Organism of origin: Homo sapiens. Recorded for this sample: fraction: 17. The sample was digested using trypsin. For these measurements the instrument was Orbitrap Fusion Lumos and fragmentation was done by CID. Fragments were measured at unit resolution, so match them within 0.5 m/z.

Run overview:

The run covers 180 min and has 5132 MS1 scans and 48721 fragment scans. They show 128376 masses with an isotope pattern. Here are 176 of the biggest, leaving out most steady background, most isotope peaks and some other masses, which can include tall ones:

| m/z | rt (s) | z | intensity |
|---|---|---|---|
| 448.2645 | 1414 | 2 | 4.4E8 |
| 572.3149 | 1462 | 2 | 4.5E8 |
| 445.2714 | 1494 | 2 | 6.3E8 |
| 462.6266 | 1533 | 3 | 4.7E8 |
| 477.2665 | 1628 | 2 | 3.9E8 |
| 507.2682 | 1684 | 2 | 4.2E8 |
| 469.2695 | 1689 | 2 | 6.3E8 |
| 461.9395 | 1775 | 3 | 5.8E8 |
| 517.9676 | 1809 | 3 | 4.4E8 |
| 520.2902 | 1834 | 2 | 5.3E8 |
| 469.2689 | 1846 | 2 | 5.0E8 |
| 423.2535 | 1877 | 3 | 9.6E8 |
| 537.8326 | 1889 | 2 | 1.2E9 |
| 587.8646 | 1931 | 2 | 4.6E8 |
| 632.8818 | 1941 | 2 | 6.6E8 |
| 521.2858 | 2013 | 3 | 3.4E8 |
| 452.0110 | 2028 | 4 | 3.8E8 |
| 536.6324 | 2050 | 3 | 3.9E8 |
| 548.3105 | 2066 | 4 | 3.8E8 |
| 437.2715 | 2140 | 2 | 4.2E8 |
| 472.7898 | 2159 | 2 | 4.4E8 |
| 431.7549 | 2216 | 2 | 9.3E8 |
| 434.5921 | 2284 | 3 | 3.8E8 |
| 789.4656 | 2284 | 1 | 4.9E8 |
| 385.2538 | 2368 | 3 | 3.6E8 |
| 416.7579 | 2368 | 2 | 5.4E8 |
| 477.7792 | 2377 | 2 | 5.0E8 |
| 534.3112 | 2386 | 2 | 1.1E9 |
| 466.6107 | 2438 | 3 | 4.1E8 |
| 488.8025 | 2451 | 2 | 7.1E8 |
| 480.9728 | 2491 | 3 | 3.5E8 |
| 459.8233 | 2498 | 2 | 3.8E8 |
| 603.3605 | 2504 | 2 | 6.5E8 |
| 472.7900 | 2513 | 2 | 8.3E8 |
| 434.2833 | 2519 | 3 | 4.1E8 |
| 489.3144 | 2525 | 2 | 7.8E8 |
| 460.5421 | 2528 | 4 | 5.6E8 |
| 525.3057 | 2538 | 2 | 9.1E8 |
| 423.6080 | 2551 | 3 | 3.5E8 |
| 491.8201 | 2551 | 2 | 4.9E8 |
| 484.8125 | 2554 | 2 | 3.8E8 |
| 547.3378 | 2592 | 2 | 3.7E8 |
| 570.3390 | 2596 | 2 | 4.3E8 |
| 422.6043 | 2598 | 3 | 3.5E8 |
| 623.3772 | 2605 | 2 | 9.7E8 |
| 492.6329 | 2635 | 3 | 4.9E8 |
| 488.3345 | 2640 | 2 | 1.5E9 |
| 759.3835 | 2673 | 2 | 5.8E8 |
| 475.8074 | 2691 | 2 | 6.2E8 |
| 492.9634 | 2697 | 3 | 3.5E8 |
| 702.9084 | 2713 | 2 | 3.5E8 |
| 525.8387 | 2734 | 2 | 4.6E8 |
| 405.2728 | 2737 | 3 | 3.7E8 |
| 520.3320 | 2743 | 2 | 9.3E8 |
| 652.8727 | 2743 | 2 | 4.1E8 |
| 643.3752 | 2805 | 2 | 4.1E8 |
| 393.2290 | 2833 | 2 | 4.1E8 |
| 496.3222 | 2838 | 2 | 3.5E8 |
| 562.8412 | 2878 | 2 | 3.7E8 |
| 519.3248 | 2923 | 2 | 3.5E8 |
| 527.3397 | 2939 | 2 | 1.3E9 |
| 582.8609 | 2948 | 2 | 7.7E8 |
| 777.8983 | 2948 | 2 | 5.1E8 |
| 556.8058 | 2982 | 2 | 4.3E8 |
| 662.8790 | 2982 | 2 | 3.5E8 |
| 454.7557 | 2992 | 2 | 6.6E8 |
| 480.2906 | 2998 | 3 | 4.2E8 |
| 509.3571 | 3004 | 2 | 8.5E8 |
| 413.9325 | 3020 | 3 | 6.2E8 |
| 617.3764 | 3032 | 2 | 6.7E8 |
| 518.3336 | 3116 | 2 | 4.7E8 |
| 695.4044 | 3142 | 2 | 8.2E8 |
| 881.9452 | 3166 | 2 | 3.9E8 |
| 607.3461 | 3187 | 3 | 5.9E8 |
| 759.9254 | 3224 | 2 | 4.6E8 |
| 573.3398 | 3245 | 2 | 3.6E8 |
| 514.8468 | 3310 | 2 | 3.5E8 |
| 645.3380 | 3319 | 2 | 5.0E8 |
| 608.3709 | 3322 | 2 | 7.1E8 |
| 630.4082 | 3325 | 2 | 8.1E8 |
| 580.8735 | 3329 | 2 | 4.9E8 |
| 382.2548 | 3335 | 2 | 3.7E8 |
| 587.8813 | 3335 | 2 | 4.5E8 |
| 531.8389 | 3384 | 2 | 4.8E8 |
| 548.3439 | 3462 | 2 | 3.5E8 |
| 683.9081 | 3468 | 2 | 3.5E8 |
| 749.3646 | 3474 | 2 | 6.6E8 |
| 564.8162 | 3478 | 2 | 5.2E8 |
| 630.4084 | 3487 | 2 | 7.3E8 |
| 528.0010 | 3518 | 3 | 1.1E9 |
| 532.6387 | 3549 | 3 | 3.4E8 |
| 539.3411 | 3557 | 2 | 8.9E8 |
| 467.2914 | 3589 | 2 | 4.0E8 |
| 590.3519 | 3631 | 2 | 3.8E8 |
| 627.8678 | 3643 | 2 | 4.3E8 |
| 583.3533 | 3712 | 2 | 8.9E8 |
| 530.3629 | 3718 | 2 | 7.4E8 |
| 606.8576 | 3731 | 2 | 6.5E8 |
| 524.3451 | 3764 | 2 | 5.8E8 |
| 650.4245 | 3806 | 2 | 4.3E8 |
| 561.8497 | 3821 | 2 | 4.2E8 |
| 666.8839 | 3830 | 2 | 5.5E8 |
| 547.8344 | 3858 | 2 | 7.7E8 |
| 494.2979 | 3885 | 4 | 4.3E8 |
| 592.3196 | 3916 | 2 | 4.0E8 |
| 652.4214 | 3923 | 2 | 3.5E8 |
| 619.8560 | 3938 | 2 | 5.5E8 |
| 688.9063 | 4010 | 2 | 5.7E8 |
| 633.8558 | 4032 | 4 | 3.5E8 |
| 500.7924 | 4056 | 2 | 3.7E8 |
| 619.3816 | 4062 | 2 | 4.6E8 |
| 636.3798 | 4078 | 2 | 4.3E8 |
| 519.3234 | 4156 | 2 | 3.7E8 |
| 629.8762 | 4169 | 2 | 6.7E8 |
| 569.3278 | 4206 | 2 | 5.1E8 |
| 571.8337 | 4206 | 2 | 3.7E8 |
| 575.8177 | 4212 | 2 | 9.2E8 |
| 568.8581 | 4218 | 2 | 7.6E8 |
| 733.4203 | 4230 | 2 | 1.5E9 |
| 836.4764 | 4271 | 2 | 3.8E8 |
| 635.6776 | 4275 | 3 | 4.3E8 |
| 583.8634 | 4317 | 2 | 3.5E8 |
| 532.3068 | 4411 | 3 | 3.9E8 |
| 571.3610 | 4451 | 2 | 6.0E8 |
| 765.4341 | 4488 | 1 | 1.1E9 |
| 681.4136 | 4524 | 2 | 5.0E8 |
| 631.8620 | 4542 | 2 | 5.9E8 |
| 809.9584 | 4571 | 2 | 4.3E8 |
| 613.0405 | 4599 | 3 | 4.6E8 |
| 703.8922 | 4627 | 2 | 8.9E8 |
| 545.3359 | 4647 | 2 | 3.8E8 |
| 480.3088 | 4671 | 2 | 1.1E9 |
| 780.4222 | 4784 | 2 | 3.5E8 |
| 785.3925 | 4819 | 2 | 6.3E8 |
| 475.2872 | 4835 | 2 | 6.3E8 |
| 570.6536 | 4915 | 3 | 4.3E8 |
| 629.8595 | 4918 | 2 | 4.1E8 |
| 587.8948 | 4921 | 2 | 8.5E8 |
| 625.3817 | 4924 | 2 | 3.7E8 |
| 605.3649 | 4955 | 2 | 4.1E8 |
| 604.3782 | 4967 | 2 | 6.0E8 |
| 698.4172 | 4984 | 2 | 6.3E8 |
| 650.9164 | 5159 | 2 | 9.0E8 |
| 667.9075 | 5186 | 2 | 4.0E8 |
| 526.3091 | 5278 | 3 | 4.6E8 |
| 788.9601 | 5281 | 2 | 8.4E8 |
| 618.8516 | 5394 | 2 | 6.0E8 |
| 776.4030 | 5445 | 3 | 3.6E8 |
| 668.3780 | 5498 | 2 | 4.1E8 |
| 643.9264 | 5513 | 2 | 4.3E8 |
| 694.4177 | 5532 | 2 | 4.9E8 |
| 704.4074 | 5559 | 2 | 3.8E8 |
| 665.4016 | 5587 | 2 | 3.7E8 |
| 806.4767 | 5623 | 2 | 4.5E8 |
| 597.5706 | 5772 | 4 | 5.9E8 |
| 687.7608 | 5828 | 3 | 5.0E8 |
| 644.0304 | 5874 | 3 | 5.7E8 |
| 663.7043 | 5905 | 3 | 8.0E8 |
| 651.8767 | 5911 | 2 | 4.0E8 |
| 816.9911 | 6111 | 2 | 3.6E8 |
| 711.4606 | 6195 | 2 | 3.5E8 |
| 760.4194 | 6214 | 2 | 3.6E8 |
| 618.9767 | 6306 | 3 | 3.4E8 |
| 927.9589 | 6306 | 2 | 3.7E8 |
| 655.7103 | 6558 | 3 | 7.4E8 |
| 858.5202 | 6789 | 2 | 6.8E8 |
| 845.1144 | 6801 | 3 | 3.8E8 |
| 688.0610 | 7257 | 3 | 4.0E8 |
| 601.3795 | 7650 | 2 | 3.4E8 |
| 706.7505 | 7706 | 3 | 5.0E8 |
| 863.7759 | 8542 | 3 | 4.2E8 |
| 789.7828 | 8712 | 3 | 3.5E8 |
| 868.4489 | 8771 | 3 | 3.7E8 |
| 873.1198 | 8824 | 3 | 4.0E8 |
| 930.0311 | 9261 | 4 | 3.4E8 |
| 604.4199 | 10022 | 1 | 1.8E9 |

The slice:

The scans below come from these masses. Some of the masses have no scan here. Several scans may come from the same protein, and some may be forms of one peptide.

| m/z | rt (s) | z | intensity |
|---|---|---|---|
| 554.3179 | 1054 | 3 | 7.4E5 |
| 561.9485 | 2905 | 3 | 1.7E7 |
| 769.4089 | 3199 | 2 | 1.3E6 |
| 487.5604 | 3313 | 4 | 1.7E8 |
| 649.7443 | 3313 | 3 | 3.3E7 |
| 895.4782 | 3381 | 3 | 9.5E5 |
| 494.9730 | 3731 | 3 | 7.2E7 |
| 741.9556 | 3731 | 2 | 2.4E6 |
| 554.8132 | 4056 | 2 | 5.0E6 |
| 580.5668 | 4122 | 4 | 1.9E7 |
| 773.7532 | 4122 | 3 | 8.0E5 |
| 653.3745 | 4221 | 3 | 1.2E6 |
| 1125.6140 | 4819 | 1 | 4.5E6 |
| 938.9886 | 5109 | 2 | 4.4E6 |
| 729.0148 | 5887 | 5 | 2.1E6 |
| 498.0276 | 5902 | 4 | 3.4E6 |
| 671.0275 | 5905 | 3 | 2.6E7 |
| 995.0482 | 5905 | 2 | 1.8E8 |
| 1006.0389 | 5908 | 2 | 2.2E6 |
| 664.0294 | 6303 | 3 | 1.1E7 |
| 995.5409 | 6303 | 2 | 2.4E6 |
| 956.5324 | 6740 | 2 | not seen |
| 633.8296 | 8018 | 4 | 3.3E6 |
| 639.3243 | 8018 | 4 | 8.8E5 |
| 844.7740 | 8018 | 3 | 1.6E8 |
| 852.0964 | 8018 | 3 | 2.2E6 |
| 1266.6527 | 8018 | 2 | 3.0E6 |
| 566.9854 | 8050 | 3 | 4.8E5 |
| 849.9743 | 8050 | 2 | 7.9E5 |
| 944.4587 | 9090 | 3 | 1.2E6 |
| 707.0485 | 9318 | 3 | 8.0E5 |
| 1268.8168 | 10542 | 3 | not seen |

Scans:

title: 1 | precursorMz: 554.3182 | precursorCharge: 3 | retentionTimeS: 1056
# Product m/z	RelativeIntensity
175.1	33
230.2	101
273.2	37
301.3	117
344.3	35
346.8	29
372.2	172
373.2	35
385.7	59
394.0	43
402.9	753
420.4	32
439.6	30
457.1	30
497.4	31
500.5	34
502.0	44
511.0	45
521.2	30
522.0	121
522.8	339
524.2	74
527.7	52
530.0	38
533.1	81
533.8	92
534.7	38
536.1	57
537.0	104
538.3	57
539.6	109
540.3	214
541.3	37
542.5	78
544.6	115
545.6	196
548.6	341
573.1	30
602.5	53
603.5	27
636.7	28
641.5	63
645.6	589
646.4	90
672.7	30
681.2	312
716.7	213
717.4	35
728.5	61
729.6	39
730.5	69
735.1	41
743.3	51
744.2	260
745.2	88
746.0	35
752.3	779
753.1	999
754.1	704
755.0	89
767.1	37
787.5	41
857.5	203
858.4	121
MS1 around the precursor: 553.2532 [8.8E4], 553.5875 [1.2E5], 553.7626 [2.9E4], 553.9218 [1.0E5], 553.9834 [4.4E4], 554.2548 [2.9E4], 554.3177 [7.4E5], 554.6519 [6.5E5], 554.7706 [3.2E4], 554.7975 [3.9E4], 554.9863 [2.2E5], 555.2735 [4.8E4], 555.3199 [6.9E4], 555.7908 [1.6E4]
Suggested sequence: [TMT6plex]-AAPATSEGQSK[TMT6plex]R
Conf.: confident
Runners-up: none
Assignments: y1 175.1, a1 273.2, b1 301.3, a2 344.3, b2 372.2, b2 iso1 373.2, y5++ 402.9, b9++ 522.0, b4 540.3, b4 iso1 541.3, p-H2O+++ 548.6, b5 641.5, y10++ 645.6, y11++ 681.2, b6 728.5, b11++ 744.2, y5-NH3 787.5, b7 857.5, b7 iso1 858.4

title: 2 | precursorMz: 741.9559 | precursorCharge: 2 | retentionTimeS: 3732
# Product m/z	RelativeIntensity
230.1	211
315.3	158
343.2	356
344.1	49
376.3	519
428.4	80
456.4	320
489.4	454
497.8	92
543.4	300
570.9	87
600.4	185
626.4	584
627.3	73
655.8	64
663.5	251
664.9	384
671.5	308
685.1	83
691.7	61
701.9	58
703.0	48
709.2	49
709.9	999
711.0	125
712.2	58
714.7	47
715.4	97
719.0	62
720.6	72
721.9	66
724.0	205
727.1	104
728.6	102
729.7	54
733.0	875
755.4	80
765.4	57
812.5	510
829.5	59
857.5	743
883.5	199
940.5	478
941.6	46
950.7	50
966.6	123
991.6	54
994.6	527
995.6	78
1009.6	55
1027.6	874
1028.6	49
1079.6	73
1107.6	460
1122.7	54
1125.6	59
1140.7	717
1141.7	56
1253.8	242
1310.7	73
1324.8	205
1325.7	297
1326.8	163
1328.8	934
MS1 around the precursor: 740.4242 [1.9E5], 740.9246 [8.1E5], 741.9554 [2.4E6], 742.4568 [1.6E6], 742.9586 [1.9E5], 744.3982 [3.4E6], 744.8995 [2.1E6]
Suggested sequence: [TMT6plex]-LLSGAGEHLK[TMT6plex]
Conf.: confident
Runners-up: none
Assignments: a1 315.3, b1 343.2, y1 376.3, a2 428.4, b2 456.4, y2 489.4, b8++ 497.8, b3 543.4, y9++ 570.9, b4 600.4, y3 626.4, y3 iso1 627.3, b5 671.5, b6 728.6, b6 iso1 729.7, p-H2O++ 733.0, y4 755.4, y5 812.5, a7 829.5, b7 857.5, y6 883.5, y7 940.5, y7 iso1 941.6, a8 966.6, b8 994.6, b8 iso1 995.6, y8-H2O 1009.6, y8 1027.6, y8 iso1 1028.6, a9 1079.6, b9 1107.6, y9-H2O 1122.7, y9 1140.7, y9 iso1 1141.7

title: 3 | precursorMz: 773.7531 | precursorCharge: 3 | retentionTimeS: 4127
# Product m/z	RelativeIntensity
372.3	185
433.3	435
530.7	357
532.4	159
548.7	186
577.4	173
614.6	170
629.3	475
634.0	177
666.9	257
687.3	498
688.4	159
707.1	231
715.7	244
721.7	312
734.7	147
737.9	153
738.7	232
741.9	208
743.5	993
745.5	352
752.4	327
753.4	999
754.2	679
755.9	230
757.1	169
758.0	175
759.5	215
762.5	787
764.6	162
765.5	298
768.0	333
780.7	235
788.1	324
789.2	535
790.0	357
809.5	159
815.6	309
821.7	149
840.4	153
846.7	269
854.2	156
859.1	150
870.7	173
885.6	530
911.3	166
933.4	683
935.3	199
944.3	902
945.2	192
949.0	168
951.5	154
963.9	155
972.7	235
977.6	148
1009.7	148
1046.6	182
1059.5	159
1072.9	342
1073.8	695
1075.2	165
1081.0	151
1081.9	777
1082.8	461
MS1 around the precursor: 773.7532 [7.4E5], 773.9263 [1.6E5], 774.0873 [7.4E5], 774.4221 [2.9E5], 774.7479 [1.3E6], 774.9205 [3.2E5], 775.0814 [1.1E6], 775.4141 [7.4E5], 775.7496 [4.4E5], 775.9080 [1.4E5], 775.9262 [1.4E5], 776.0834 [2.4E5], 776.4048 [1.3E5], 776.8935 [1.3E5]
Suggested sequence: [TMT6plex]-IREDC[Carbamidomethyl]C[Carbamidomethyl]PGK[TMT6plex]PLNVFR
Conf.: probable
Runners-up: none
Assignments: b4++ 372.3, b6++ 532.4, y9++ 629.3, b4 743.5, y6 745.5, p-H2O+++ 768.0, b9++ 788.1, y11++ 789.2, y12++ 846.7, y13++ 911.3, b14++ 1072.9

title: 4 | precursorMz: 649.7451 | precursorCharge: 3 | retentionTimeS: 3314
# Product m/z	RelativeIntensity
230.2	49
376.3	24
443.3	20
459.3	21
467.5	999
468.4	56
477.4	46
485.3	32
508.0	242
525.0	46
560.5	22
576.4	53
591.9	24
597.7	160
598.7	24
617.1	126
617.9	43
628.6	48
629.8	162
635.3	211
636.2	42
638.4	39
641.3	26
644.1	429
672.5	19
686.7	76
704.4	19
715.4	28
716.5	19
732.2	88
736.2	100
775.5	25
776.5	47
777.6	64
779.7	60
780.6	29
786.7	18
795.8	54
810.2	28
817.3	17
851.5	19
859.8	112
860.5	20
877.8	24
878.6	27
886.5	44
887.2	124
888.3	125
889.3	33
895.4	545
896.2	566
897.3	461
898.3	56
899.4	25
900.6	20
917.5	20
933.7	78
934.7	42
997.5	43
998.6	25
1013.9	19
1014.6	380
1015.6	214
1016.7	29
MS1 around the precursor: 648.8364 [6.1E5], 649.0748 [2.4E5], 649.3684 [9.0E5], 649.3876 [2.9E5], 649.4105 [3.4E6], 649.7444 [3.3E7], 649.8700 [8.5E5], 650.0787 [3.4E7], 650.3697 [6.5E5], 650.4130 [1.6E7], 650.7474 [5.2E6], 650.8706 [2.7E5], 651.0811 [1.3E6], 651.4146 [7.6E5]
Suggested sequence: [TMT6plex]-VRTELADK[TMT6plex]VTK[TMT6plex]
Conf.: confident
Runners-up: none
Assignments: y1 376.3, y2-H2O 459.3, y4++ or b2-H2O 467.5, y2 477.4, b2 485.3, b7++ 508.0, y6++ 560.5, y3 576.4, y7++ 617.1, p-H2O+++ 644.1, b8++ 686.7, b4 715.4, y9++ 732.2, b9++ 736.2, y10++ 810.2, y4 933.7, y4 iso1 934.7, b7 1014.6, b7 iso1 1015.6

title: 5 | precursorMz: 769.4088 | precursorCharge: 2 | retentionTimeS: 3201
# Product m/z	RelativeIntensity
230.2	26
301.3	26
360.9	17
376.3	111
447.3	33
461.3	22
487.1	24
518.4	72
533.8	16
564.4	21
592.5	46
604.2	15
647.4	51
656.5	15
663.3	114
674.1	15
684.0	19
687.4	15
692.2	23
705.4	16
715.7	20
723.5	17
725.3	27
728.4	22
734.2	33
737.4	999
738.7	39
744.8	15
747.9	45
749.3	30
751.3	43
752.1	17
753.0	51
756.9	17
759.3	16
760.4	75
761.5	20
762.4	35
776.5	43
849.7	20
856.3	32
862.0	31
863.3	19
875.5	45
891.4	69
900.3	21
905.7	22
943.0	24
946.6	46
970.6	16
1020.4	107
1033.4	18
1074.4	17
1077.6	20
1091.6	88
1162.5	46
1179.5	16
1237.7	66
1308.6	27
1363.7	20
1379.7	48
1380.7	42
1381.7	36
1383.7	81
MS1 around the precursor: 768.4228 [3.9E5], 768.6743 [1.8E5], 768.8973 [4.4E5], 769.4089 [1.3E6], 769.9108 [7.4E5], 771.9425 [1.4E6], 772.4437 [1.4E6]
Suggested sequence: [TMT6plex]-AC[Carbamidomethyl]MAVEEAAK[TMT6plex]
Conf.: confident
Runners-up: none
Assignments: b1 301.3, y1 376.3, y2 447.3, b2 461.3, y3 518.4, a3 564.4, y4 647.4, b4 663.3, b5 762.4, y5 776.5, y6 875.5, b6 891.4, y7 946.6, b7 1020.4, b8 1091.6, b9 1162.5, y9 1237.7

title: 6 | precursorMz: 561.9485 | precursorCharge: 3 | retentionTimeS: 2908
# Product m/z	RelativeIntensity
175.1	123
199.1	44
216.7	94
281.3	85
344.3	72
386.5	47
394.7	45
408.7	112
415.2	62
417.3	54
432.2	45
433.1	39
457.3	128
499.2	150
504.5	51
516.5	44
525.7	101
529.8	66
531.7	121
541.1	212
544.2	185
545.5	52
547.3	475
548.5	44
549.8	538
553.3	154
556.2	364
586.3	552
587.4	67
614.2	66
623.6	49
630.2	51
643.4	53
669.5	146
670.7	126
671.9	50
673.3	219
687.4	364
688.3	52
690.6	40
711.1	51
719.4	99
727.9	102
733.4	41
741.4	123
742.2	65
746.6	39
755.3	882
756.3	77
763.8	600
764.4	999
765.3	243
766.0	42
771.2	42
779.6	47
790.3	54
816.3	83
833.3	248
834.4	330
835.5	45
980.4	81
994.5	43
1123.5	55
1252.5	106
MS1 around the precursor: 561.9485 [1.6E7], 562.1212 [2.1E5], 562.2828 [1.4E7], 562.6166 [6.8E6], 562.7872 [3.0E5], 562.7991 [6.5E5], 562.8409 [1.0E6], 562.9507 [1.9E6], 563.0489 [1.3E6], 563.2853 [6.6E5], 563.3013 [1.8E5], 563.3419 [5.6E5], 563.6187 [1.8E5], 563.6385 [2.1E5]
Suggested sequence: [TMT6plex]-NLETFC[Carbamidomethyl]EETRR
Conf.: confident
Runners-up: none
Assignments: y1 175.1, y3++ 216.7, y4++ 281.3, b1 344.3, b5-H2O++ 408.7, y3-NH3 415.2, y3 432.2, b2 457.3, y7++ 499.2, y4-NH3 544.2, y8++ 549.8, b7-H2O++ 553.3, p-H2O+++ 556.2, b3 586.3, b3 iso1 587.4, y9++ 614.2, y5-NH3 673.3, b4 687.4, b4 iso1 688.3, b10++ 755.3, b5-H2O 816.3, y6-NH3 833.3, b5 834.4, b5 iso1 835.5, y7-NH3 980.4, b6 994.5, b7 1123.5, b8 1252.5

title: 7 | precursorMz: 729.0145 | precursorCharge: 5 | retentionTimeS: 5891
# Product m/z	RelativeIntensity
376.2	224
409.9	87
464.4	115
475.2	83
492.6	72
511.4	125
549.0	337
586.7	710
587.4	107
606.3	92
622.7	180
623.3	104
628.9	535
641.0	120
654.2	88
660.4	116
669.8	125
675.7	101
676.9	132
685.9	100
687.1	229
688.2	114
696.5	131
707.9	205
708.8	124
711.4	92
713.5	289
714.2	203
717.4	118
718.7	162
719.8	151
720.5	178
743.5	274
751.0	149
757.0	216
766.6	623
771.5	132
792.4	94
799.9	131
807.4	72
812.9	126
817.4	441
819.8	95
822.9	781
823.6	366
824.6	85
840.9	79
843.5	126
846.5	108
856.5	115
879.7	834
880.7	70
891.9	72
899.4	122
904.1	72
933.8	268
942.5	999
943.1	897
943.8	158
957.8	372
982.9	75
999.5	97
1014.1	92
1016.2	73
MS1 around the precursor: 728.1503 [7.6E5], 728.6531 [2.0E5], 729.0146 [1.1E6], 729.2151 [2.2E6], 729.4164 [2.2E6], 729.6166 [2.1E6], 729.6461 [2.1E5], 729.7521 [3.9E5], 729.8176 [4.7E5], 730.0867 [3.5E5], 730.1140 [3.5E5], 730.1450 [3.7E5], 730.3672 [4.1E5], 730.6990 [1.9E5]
Suggested sequence: [TMT6plex]-AK[TMT6plex]GEGAESGSAAGLLPTSILQSTERPAQVK[TMT6plex]
Conf.: probable
Runners-up: none
Assignments: y1 376.2, y2 475.2, y15+++ 628.9, y10++ 687.1, b13++ 766.6, y5 771.5, b14++ 822.9, b15++ 879.7, y15++ 942.5, b25+++ 957.8

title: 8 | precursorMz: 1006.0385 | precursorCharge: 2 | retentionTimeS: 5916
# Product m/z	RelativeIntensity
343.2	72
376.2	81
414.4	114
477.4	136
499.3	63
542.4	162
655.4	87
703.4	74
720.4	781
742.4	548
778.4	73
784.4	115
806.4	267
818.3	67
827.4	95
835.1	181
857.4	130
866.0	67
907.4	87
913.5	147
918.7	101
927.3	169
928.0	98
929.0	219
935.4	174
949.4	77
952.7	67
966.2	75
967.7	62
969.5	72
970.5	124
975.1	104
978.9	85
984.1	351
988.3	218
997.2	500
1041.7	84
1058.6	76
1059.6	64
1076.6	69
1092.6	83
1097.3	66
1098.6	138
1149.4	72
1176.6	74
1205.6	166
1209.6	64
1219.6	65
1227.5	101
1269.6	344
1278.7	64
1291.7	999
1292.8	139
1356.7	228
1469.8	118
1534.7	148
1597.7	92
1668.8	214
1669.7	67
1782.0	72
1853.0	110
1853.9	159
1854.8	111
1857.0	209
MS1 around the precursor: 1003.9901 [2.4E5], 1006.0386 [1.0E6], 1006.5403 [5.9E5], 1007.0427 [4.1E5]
Suggested sequence: [TMT6plex]-IAQLEEQLDNETK[TMT6plex] + a sodium ion in place of a proton (+21.982 Da) (site open)
Conf.: probable
Runners-up: none
Assignments: b1 343.2, y1 376.2, b2 414.4, y2 477.4, b3 542.4, b4 655.4, y4-NH3 703.4, y4 720.4, b5 784.4, y12++ 835.1, y5 857.4, b6 913.5, y6 970.5, p-H2O++ 997.2, b7 1041.7, y7 1098.6, y8-H2O 1209.6, y8 1227.5, b9 1291.7, b9 iso1 1292.8, y9 1356.7, y10 1469.8, b11 1534.7, y11 1597.7, y12 1668.8, y12 iso1 1669.7

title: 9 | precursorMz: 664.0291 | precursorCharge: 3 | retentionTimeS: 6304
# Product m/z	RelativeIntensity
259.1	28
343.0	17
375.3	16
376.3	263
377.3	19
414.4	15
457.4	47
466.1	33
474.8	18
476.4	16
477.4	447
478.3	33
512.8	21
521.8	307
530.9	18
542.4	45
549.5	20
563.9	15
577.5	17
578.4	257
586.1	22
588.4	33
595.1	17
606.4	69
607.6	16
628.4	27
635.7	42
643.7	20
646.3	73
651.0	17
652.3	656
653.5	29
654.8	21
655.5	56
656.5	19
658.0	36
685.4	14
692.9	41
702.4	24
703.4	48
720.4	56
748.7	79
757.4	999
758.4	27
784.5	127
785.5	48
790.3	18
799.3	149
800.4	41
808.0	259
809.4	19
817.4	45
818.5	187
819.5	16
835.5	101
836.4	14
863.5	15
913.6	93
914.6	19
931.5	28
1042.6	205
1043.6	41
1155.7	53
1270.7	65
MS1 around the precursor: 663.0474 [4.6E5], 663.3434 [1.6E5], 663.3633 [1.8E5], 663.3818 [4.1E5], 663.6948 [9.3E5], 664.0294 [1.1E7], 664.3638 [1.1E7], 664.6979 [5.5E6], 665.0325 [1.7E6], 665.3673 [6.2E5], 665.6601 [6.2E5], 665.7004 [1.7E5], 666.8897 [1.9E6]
Compared with scan 8, the neutral mass is about 21.00 Da lighter. Recurring here: scan 8's b3, b4, b5, b6, y1, y2 and y4. Shifted by that mass: that scan's b9 to 1270.7.
Suggested sequence: [TMT6plex]-IAQLEEQ[Deamidated]LDNETK[TMT6plex]
Conf.: confident
Runners-up: none
Assignments: y1 376.3, y1 iso1 377.3, b6++ 457.4, y2 477.4, y2 iso1 478.3, b7-H2O++ 512.8, b7++ 521.8, b3 542.4, b8++ 578.4, y3-H2O 588.4, y3 606.4, y3 iso1 607.6, b4 655.5, b4 iso1 656.5, b10++ 692.9, y4-H2O 702.4, y4-NH3 703.4, y4 720.4, b11++ 757.4, b5 784.5, b5 iso1 785.5, b12-H2O++ or b12-NH3++ 799.3, b12++ 808.0, y5-H2O 817.4, y5-NH3 818.5, y5-NH3 iso1 819.5, y5 835.5, y5 iso1 836.4, b6 913.6, b6 iso1 914.6, y6-NH3 931.5, b7 1042.6, b7 iso1 1043.6, b8 1155.7, b9 1270.7

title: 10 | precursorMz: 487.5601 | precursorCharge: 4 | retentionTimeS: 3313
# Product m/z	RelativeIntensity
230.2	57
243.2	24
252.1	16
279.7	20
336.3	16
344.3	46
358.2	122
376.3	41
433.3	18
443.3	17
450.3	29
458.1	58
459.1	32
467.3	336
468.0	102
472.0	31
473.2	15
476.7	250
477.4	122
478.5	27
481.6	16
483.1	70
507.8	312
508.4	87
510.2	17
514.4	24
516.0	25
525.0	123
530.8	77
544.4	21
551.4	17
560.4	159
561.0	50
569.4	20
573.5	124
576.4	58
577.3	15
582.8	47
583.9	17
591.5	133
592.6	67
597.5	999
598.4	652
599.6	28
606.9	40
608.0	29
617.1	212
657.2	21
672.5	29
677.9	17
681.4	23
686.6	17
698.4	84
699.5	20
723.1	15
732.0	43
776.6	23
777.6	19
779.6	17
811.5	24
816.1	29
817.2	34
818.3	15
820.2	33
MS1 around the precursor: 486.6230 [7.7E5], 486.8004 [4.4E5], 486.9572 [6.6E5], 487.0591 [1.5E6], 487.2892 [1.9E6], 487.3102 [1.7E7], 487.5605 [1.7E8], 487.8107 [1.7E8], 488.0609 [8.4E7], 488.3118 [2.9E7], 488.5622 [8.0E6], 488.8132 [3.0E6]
Same neutral mass as scan 4, in a different charge state and at about the same time. The peaks in common include that scan's b7++, y1, y2, y3, y6++, y7++ and y9++.
Suggested sequence: [TMT6plex]-VRTELADK[TMT6plex]VTK[TMT6plex]
Conf.: confident
Runners-up: none
Assignments: b4++ or y1-H2O 358.2, y1 376.3, b6++ 450.3, b2-H2O or y4++ 467.3, y2 477.4, y2 iso1 478.5, b7++ 507.8, y5++ or b10+++ 525.0, y6++ 560.4, b3-NH3 569.4, y3 576.4, y3 iso1 577.3, y7++ 617.1, y8++ 681.4, b4-NH3 698.4, b4-NH3 iso1 699.5, y9++ 732.0

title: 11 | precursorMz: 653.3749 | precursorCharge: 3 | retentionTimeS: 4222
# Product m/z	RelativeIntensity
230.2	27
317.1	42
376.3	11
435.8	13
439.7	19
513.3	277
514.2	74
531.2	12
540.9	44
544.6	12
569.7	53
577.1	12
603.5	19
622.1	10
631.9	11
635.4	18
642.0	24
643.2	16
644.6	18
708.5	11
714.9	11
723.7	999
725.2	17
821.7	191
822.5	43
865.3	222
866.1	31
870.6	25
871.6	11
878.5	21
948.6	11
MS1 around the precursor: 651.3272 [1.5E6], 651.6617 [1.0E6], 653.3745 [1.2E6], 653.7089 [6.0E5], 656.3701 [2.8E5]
Suggested sequence: [TMT6plex]-FTSQQGPIK[TMT6plex]PVSPN
Conf.: probable
Runners-up: none
Assignments: y2 230.2, y3 317.1, y5 513.3, y5 iso1 514.2, y8++ 540.9, y9++ 569.7, b9++ 723.7, b11++ 821.7, b12++ 865.3, y6 870.6, y6 iso1 871.6, b6 878.5

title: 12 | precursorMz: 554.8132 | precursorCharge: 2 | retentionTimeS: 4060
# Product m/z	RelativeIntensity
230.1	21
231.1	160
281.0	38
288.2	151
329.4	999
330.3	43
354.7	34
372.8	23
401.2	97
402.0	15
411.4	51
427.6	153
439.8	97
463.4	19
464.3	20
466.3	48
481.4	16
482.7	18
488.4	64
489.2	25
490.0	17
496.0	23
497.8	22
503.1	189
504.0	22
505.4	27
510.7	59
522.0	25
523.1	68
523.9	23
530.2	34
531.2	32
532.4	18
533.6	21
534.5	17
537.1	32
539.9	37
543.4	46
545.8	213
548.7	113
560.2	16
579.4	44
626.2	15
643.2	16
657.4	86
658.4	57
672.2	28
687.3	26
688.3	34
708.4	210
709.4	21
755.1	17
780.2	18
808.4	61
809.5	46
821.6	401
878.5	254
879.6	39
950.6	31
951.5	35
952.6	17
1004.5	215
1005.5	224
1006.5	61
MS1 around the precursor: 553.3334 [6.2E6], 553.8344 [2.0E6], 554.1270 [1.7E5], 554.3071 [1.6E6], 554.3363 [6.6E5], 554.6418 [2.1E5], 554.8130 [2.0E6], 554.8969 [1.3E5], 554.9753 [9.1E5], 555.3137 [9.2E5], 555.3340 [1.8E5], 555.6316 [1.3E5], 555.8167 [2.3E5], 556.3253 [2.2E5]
Suggested sequence: [TMT6plex]-VHIEIGPD
Conf.: confident
Runners-up: none
Assignments: y2 231.1, y3 288.2, b1 329.4, y4 401.2, y4 iso1 402.0, b6++ 439.8, b2 466.3, y5 530.2, p-H2O++ 545.8, b3 579.4, b4 708.4, b4 iso1 709.4, b5 821.6, b6 878.5, b6 iso1 879.6

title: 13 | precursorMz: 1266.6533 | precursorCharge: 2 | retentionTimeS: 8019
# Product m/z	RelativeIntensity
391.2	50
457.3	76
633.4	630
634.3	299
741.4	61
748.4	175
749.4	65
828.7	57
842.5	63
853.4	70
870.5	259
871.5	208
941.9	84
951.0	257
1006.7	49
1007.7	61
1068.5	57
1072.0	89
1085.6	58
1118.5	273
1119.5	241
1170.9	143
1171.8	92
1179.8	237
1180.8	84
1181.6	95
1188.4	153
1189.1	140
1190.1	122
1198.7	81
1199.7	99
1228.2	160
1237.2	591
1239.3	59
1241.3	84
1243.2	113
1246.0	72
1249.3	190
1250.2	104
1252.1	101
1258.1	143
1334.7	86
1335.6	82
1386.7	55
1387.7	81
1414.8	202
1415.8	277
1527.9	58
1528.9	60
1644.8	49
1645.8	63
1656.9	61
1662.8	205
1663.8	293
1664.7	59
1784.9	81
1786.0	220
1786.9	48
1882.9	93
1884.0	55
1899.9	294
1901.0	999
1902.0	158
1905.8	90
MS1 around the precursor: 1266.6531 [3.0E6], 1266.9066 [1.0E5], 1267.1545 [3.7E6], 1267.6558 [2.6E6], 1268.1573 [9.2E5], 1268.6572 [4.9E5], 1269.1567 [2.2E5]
Suggested sequence: [TMT6plex]-IRELESQISELQEDLESER
Conf.: confident
Runners-up: none
Assignments: y3 391.2, y5 633.4, y5 iso1 634.3, b4 741.4, y6 748.4, y6 iso1 749.4, b12++ 828.7, a5 842.5, b5-NH3 853.4, b5 870.5, b7-NH3 1068.5, b7 1085.6, y9 1118.5, y9 iso1 1119.5, b18++ 1179.8, b8-NH3 1181.6, b8 1198.7, y11 1334.7, y11 iso1 1335.6, b10 1414.8, b11 1527.9, b11 iso1 1528.9, y14-H2O 1644.8, y14-NH3 1645.8, y14 1662.8, b13 1784.9, b14-NH3 1882.9, b14-NH3 iso1 1884.0, b14 1899.9

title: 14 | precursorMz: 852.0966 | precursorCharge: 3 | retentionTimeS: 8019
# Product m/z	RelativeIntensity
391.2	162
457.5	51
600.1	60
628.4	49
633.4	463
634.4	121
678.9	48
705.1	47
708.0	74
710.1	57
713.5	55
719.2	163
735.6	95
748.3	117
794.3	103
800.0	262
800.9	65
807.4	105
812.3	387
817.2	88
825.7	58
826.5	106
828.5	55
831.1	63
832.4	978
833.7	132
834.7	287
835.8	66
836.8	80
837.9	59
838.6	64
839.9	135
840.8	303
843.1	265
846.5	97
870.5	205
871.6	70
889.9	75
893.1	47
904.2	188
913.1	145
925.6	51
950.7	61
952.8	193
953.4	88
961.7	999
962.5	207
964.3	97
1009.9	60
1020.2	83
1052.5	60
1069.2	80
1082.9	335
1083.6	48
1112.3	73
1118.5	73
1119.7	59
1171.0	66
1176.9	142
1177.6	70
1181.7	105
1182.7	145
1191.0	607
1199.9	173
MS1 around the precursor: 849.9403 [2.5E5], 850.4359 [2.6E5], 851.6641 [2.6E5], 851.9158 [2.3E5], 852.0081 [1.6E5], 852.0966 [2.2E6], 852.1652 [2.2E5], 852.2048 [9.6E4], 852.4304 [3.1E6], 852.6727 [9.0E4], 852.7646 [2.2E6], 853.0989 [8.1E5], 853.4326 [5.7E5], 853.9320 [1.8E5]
Compared with scan 13, this peptide measures about 21.98 Da heavier. The peaks in common include that scan's b5, y3, y5, y6 and y9. Shifted by that mass, divided by the ion's charge: that scan's b12++ to 839.9, b18++ to 1191.0.
Suggested sequence: [TMT6plex]-IRELESQISELQEDLESER with a sodium ion in place of a proton (+21.982 Da) (unlocalised)
Conf.: probable
Runners-up: none
Assignments: y3 391.2, b8++ 600.1, b3 628.4, y5 633.4, y5 iso1 634.4, y11++ 678.9, b10++ 719.2, y12++ 735.6, y6 748.3, b12++ 839.9, y14++ 843.1, b5 870.5, b5 iso1 871.6, b13++ 904.2, b14++ 961.7, y16++ 964.3, b16++ 1082.9, y9 1118.5, y9 iso1 1119.7, b8-NH3 or b18-H2O++ 1181.7, b18++ 1191.0

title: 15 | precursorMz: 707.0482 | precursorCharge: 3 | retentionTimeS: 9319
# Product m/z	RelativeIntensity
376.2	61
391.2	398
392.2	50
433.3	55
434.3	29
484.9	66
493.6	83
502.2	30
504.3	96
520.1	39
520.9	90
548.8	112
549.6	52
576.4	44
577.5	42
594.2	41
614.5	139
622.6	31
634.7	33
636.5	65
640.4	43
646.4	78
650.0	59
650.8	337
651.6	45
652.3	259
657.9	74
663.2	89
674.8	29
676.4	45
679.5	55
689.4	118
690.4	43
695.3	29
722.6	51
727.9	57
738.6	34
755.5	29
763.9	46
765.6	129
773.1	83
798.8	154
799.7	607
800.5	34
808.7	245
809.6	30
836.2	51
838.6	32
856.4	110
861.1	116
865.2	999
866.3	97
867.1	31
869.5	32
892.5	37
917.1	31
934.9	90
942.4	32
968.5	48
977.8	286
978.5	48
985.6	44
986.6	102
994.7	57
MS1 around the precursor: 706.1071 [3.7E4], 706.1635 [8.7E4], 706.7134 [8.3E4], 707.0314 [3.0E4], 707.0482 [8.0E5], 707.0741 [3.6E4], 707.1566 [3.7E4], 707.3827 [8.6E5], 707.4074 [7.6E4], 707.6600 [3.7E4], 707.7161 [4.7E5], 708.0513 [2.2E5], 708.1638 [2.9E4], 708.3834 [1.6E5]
Suggested sequence: [TMT6plex]-IIGLDQVAGMSETALPGAF
Conf.: probable
Runners-up: none
Assignments: y4 391.2, y4 iso1 392.2, y5 504.3, b9++ 548.8, b10++ 614.5, y7 676.4, b13++ 773.1, b14-H2O++ 799.7, b14++ 808.7, b15++ 865.2, b6 869.5, y9 892.5, b18++ 977.8

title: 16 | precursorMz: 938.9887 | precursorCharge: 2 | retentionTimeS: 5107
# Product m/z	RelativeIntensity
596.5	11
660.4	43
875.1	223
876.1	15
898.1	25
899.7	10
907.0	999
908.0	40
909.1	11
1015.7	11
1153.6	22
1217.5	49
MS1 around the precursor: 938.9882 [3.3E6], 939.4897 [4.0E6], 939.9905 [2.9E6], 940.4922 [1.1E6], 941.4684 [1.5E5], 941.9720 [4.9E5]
Suggested sequence: [TMT6plex]-IM[Oxidation]GIPEEEQM[Oxidation]GLLR
Conf.: possible
Runners-up: none
Assignments: b4 660.4, b7 1015.7, y10 1217.5

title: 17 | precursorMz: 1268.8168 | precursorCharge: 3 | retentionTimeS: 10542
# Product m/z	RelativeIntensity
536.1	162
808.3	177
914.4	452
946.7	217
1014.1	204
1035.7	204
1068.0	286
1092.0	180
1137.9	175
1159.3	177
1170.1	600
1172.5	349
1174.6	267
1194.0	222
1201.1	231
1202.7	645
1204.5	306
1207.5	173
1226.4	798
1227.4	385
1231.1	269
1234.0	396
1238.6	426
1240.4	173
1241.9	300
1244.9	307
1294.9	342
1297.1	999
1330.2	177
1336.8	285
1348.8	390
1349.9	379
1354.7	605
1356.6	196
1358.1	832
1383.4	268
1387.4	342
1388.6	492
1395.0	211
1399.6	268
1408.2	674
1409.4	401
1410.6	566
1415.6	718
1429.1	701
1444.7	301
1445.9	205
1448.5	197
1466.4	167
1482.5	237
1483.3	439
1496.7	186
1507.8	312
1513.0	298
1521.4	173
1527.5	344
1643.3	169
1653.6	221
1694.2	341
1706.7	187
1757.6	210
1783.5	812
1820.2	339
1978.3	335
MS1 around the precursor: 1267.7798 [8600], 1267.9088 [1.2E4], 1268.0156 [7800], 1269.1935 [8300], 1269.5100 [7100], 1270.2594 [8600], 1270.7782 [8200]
Suggested sequence: no peptide assigned

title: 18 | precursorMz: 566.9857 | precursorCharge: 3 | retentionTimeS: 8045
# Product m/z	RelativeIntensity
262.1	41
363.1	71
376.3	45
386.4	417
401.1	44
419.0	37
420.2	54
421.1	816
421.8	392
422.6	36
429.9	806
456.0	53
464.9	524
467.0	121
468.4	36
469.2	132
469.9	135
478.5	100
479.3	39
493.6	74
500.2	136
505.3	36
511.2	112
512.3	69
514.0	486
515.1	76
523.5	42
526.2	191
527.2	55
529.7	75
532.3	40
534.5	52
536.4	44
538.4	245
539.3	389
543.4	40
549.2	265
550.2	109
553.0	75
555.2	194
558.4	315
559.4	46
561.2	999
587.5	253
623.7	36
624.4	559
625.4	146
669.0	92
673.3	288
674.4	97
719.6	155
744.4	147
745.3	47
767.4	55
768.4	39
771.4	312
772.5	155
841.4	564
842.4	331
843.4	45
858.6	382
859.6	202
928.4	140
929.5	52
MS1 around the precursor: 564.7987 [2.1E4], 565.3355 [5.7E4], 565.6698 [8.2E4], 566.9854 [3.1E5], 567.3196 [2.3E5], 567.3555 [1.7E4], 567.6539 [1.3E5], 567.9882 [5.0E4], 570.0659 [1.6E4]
Suggested sequence: [TMT6plex]-IPAIFSPAFYTSR
Conf.: confident
Runners-up: none
Assignments: y2 262.1, y3 363.1, y7++ 421.1, b6++ 429.9, y8++ 464.9, b7-H2O++ 469.2, b7++ 478.5, b3 511.2, b8++ 514.0, y4 526.2, y4 iso1 527.2, y9++ 538.4, p-H2O+++ 561.2, b9++ 587.5, b4 624.4, b4 iso1 625.4, b10++ 669.0, y5 673.3, y5 iso1 674.4, b11++ 719.6, y6 744.4, y6 iso1 745.3, b5 771.4, b5 iso1 772.5, y7 841.4, y7 iso1 842.4, b6 858.6, b6 iso1 859.6, y8 928.4, y8 iso1 929.5

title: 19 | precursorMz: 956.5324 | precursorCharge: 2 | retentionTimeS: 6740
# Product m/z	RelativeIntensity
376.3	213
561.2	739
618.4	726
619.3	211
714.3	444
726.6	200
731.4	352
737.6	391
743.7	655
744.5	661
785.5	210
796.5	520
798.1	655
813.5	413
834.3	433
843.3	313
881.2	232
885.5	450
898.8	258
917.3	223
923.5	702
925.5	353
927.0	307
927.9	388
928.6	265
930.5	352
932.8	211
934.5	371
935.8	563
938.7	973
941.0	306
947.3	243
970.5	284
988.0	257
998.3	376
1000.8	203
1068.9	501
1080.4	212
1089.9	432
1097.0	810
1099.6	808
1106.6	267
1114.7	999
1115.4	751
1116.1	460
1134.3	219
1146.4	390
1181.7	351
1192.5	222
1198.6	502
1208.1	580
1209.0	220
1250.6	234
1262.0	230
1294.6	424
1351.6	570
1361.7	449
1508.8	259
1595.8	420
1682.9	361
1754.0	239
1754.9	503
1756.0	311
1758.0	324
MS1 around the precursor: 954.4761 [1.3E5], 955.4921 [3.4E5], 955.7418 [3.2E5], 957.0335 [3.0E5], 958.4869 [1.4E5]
Suggested sequence: unidentified

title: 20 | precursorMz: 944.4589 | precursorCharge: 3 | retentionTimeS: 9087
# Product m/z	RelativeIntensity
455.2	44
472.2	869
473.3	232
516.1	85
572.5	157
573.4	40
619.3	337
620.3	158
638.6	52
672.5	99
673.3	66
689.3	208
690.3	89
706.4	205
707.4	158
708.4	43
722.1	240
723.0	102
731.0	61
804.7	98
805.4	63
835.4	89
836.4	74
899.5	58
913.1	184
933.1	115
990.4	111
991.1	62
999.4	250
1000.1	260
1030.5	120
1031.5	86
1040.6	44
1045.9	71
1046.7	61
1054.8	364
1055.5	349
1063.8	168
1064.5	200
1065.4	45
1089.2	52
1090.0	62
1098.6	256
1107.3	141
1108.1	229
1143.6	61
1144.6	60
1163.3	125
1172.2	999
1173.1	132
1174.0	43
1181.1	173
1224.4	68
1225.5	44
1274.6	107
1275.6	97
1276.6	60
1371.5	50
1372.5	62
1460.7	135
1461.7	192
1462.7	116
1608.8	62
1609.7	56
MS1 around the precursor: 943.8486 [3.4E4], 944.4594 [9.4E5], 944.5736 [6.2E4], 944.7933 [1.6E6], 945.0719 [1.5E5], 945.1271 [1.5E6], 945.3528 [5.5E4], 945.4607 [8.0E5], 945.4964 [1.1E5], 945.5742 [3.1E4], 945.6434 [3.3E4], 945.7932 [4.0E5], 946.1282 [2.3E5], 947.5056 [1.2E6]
Suggested sequence: [TMT6plex]-GTATEPLMLMSVFC[Carbamidomethyl]QTESFPAER
Conf.: confident
Runners-up: none
Assignments: y4-NH3 455.2, y4 472.2, y4 iso1 473.3, b9++ 572.5, y5 619.3, y5 iso1 620.3, b11-H2O++ 672.5, b5 689.3, b5 iso1 690.3, y6 706.4, b12-H2O++ 722.1, b12++ 731.0, b13++ 804.7, y7 835.4, b7 899.5, b16++ 999.4, b8 1030.5, b8 iso1 1031.5, b17-H2O++ 1054.8, b17++ 1063.8, y9 1064.5, y9 iso1 1065.4, b18++ 1107.3, b9 1143.6, y10 1224.4, y10 iso1 1225.5, b10 1274.6, b10 iso1 1275.6, y11 1371.5, b12 1460.7

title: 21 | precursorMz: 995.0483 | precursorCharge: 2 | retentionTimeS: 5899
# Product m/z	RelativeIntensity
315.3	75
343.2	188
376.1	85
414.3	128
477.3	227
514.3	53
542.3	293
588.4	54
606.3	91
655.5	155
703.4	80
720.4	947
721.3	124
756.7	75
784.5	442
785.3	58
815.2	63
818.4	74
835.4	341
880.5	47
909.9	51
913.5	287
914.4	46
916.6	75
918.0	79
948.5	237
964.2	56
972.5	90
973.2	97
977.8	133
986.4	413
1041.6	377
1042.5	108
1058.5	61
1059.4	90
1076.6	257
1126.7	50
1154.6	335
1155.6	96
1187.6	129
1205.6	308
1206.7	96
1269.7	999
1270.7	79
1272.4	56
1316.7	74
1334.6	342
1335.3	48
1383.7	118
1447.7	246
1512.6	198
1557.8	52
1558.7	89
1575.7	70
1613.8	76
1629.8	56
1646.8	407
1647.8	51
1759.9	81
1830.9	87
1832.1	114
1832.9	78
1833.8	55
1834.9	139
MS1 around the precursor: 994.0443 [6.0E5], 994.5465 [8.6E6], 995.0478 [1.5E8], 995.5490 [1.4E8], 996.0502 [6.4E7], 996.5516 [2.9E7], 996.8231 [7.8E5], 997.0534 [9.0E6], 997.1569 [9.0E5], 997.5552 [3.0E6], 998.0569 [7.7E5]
Relative to scan 9, the neutral mass is about 0.98 Da lighter. Recurring here: scan 9's b4, b5, b6, y1, y2, y3, y4 and y5.
Suggested sequence: [TMT6plex]-IAQLEEQLDNETK[TMT6plex]
Conf.: confident
Runners-up: none
Assignments: a1 315.3, b1 343.2, y1 376.1, b2 414.3, y2 477.3, a3 514.3, b3 542.3, y3-H2O 588.4, y3 606.3, b4 655.5, y4-NH3 703.4, y4 720.4, y4 iso1 721.3, b5 784.5, b5 iso1 785.3, y5-NH3 818.4, y5 835.4, b6 913.5, b6 iso1 914.4, y6 948.5, p-H2O++ 986.4, b7 1041.6, b7 iso1 1042.5, y7-H2O 1058.5, y7 1076.6, a8 1126.7, b8 1154.6, b8 iso1 1155.6, y8-H2O 1187.6, y8 1205.6, y8 iso1 1206.7, b9 1269.7, b9 iso1 1270.7, y9-H2O 1316.7, y9 1334.6, b10 1383.7, y10 1447.7, b11 1512.6, y11-H2O 1557.8, y11-NH3 1558.7, y11 1575.7, b12 1613.8, y12-NH3 1629.8, y12 1646.8, y12 iso1 1647.8

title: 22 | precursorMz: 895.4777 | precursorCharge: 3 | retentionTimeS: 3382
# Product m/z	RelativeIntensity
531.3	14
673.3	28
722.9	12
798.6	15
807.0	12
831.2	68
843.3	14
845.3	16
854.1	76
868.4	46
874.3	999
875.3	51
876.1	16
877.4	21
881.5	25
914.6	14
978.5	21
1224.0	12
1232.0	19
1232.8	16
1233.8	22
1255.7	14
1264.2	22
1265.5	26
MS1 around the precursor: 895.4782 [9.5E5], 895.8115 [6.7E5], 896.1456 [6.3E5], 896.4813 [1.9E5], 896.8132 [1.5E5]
Suggested sequence: [TMT6plex]-K[TMT6plex]M[Oxidation]EDSVGC[Carbamidomethyl]LETAEEVK[TMT6plex]R
Conf.: possible
Runners-up: none
Assignments: b4 978.5

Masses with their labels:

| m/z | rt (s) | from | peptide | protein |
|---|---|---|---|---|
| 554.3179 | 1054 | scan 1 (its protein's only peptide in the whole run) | [TMT6plex]-AAPATSEGQSK[TMT6plex]R | CDK10 (rests on one peptide) |
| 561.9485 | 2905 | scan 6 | [TMT6plex]-NLETFC[Carbamidomethyl]EETRR | LARS1 |
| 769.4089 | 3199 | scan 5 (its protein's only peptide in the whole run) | [TMT6plex]-AC[Carbamidomethyl]MAVEEAAK[TMT6plex] | ZSWIM8 (rests on one peptide) |
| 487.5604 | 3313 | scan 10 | [TMT6plex]-VRTELADK[TMT6plex]VTK[TMT6plex] | MYH9 |
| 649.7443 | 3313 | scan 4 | [TMT6plex]-VRTELADK[TMT6plex]VTK[TMT6plex] | MYH9 |
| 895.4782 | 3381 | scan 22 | [TMT6plex]-K[TMT6plex]M[Oxidation]EDSVGC[Carbamidomethyl]LETAEEVK[TMT6plex]R (uncertain) | MYH9, if the peptide is right |
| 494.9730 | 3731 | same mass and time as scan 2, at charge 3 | [TMT6plex]-LLSGAGEHLK[TMT6plex] | MYH9 (or a close relative) |
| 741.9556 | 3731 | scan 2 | [TMT6plex]-LLSGAGEHLK[TMT6plex] | MYH9 (or a close relative) |
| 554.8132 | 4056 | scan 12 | [TMT6plex]-VHIEIGPD | HNRNPF (or a close relative) |
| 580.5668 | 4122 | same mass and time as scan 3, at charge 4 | [TMT6plex]-IREDC[Carbamidomethyl]C[Carbamidomethyl]PGK[TMT6plex]PLNVFR | LARS1 |
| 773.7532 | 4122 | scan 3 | [TMT6plex]-IREDC[Carbamidomethyl]C[Carbamidomethyl]PGK[TMT6plex]PLNVFR | LARS1 |
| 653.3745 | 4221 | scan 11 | [TMT6plex]-FTSQQGPIK[TMT6plex]PVSPN | CTTNBP2NL |
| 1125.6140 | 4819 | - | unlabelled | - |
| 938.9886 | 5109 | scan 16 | [TMT6plex]-IM[Oxidation]GIPEEEQM[Oxidation]GLLR (uncertain) | MYH9, if the peptide is right |
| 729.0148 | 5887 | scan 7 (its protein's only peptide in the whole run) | [TMT6plex]-AK[TMT6plex]GEGAESGSAAGLLPTSILQSTERPAQVK[TMT6plex] | MFSD2A (rests on one peptide) |
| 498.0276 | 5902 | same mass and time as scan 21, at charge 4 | [TMT6plex]-IAQLEEQLDNETK[TMT6plex] | MYH9 |
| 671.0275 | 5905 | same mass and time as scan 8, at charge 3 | [TMT6plex]-IAQLEEQLDNETK[TMT6plex] with a sodium ion in place of a proton (+21.982 Da) (unlocalised) | MYH9 |
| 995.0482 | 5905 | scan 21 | [TMT6plex]-IAQLEEQLDNETK[TMT6plex] | MYH9 |
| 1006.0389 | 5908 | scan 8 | [TMT6plex]-IAQLEEQLDNETK[TMT6plex] plus a sodium ion in place of a proton (+21.982 Da), site not determined | MYH9 |
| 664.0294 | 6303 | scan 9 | [TMT6plex]-IAQLEEQ[Deamidated]LDNETK[TMT6plex] | MYH9 |
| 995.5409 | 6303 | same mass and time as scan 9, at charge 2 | [TMT6plex]-IAQLEEQ[Deamidated]LDNETK[TMT6plex] | MYH9 |
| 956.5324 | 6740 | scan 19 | unlabelled | - |
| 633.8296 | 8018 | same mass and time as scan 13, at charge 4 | [TMT6plex]-IRELESQISELQEDLESER | MYH9 |
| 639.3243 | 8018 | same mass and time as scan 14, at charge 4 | [TMT6plex]-IRELESQISELQEDLESER, carrying a sodium ion in place of a proton (+21.982 Da) at an undetermined site | MYH9 |
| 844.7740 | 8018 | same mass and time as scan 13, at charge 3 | [TMT6plex]-IRELESQISELQEDLESER | MYH9 |
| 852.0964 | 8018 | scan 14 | [TMT6plex]-IRELESQISELQEDLESER with a sodium ion in place of a proton (+21.982 Da) (unlocalised) | MYH9 |
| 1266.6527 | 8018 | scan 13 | [TMT6plex]-IRELESQISELQEDLESER | MYH9 |
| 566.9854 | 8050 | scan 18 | [TMT6plex]-IPAIFSPAFYTSR | TRAF2 |
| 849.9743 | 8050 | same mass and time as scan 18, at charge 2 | [TMT6plex]-IPAIFSPAFYTSR | TRAF2 |
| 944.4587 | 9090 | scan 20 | [TMT6plex]-GTATEPLMLMSVFC[Carbamidomethyl]QTESFPAER | CTTNBP2NL |
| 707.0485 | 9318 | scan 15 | [TMT6plex]-IIGLDQVAGMSETALPGAF | MYH9 |
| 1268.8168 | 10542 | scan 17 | unlabelled | - |

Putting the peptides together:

- Scans 2, 4, 8, 9, 10, 13, 14, 15 and 21: 5 peptides of Myosin-9 (MYH9, P35579). These scans cover residues 280-289, 618-636, 1106-1124, 1267-1277 and 1816-1828 of its 1960 residues. 1 of the peptides could also come from a close relative. Scans 16 and 22 may belong here too.
- Scans 3 and 6: 2 peptides of Leucine--tRNA ligase, cytoplasmic (LARS1, Q9P2J5). These scans cover residues 549-559 and 1048-1062 of its 1176 residues.
- Scans 11 and 20: 2 peptides of CTTNBP2 N-terminal-like protein (CTTNBP2NL, Q9P2B4). These scans cover residues 299-321 and 512-525 of its 639 residues.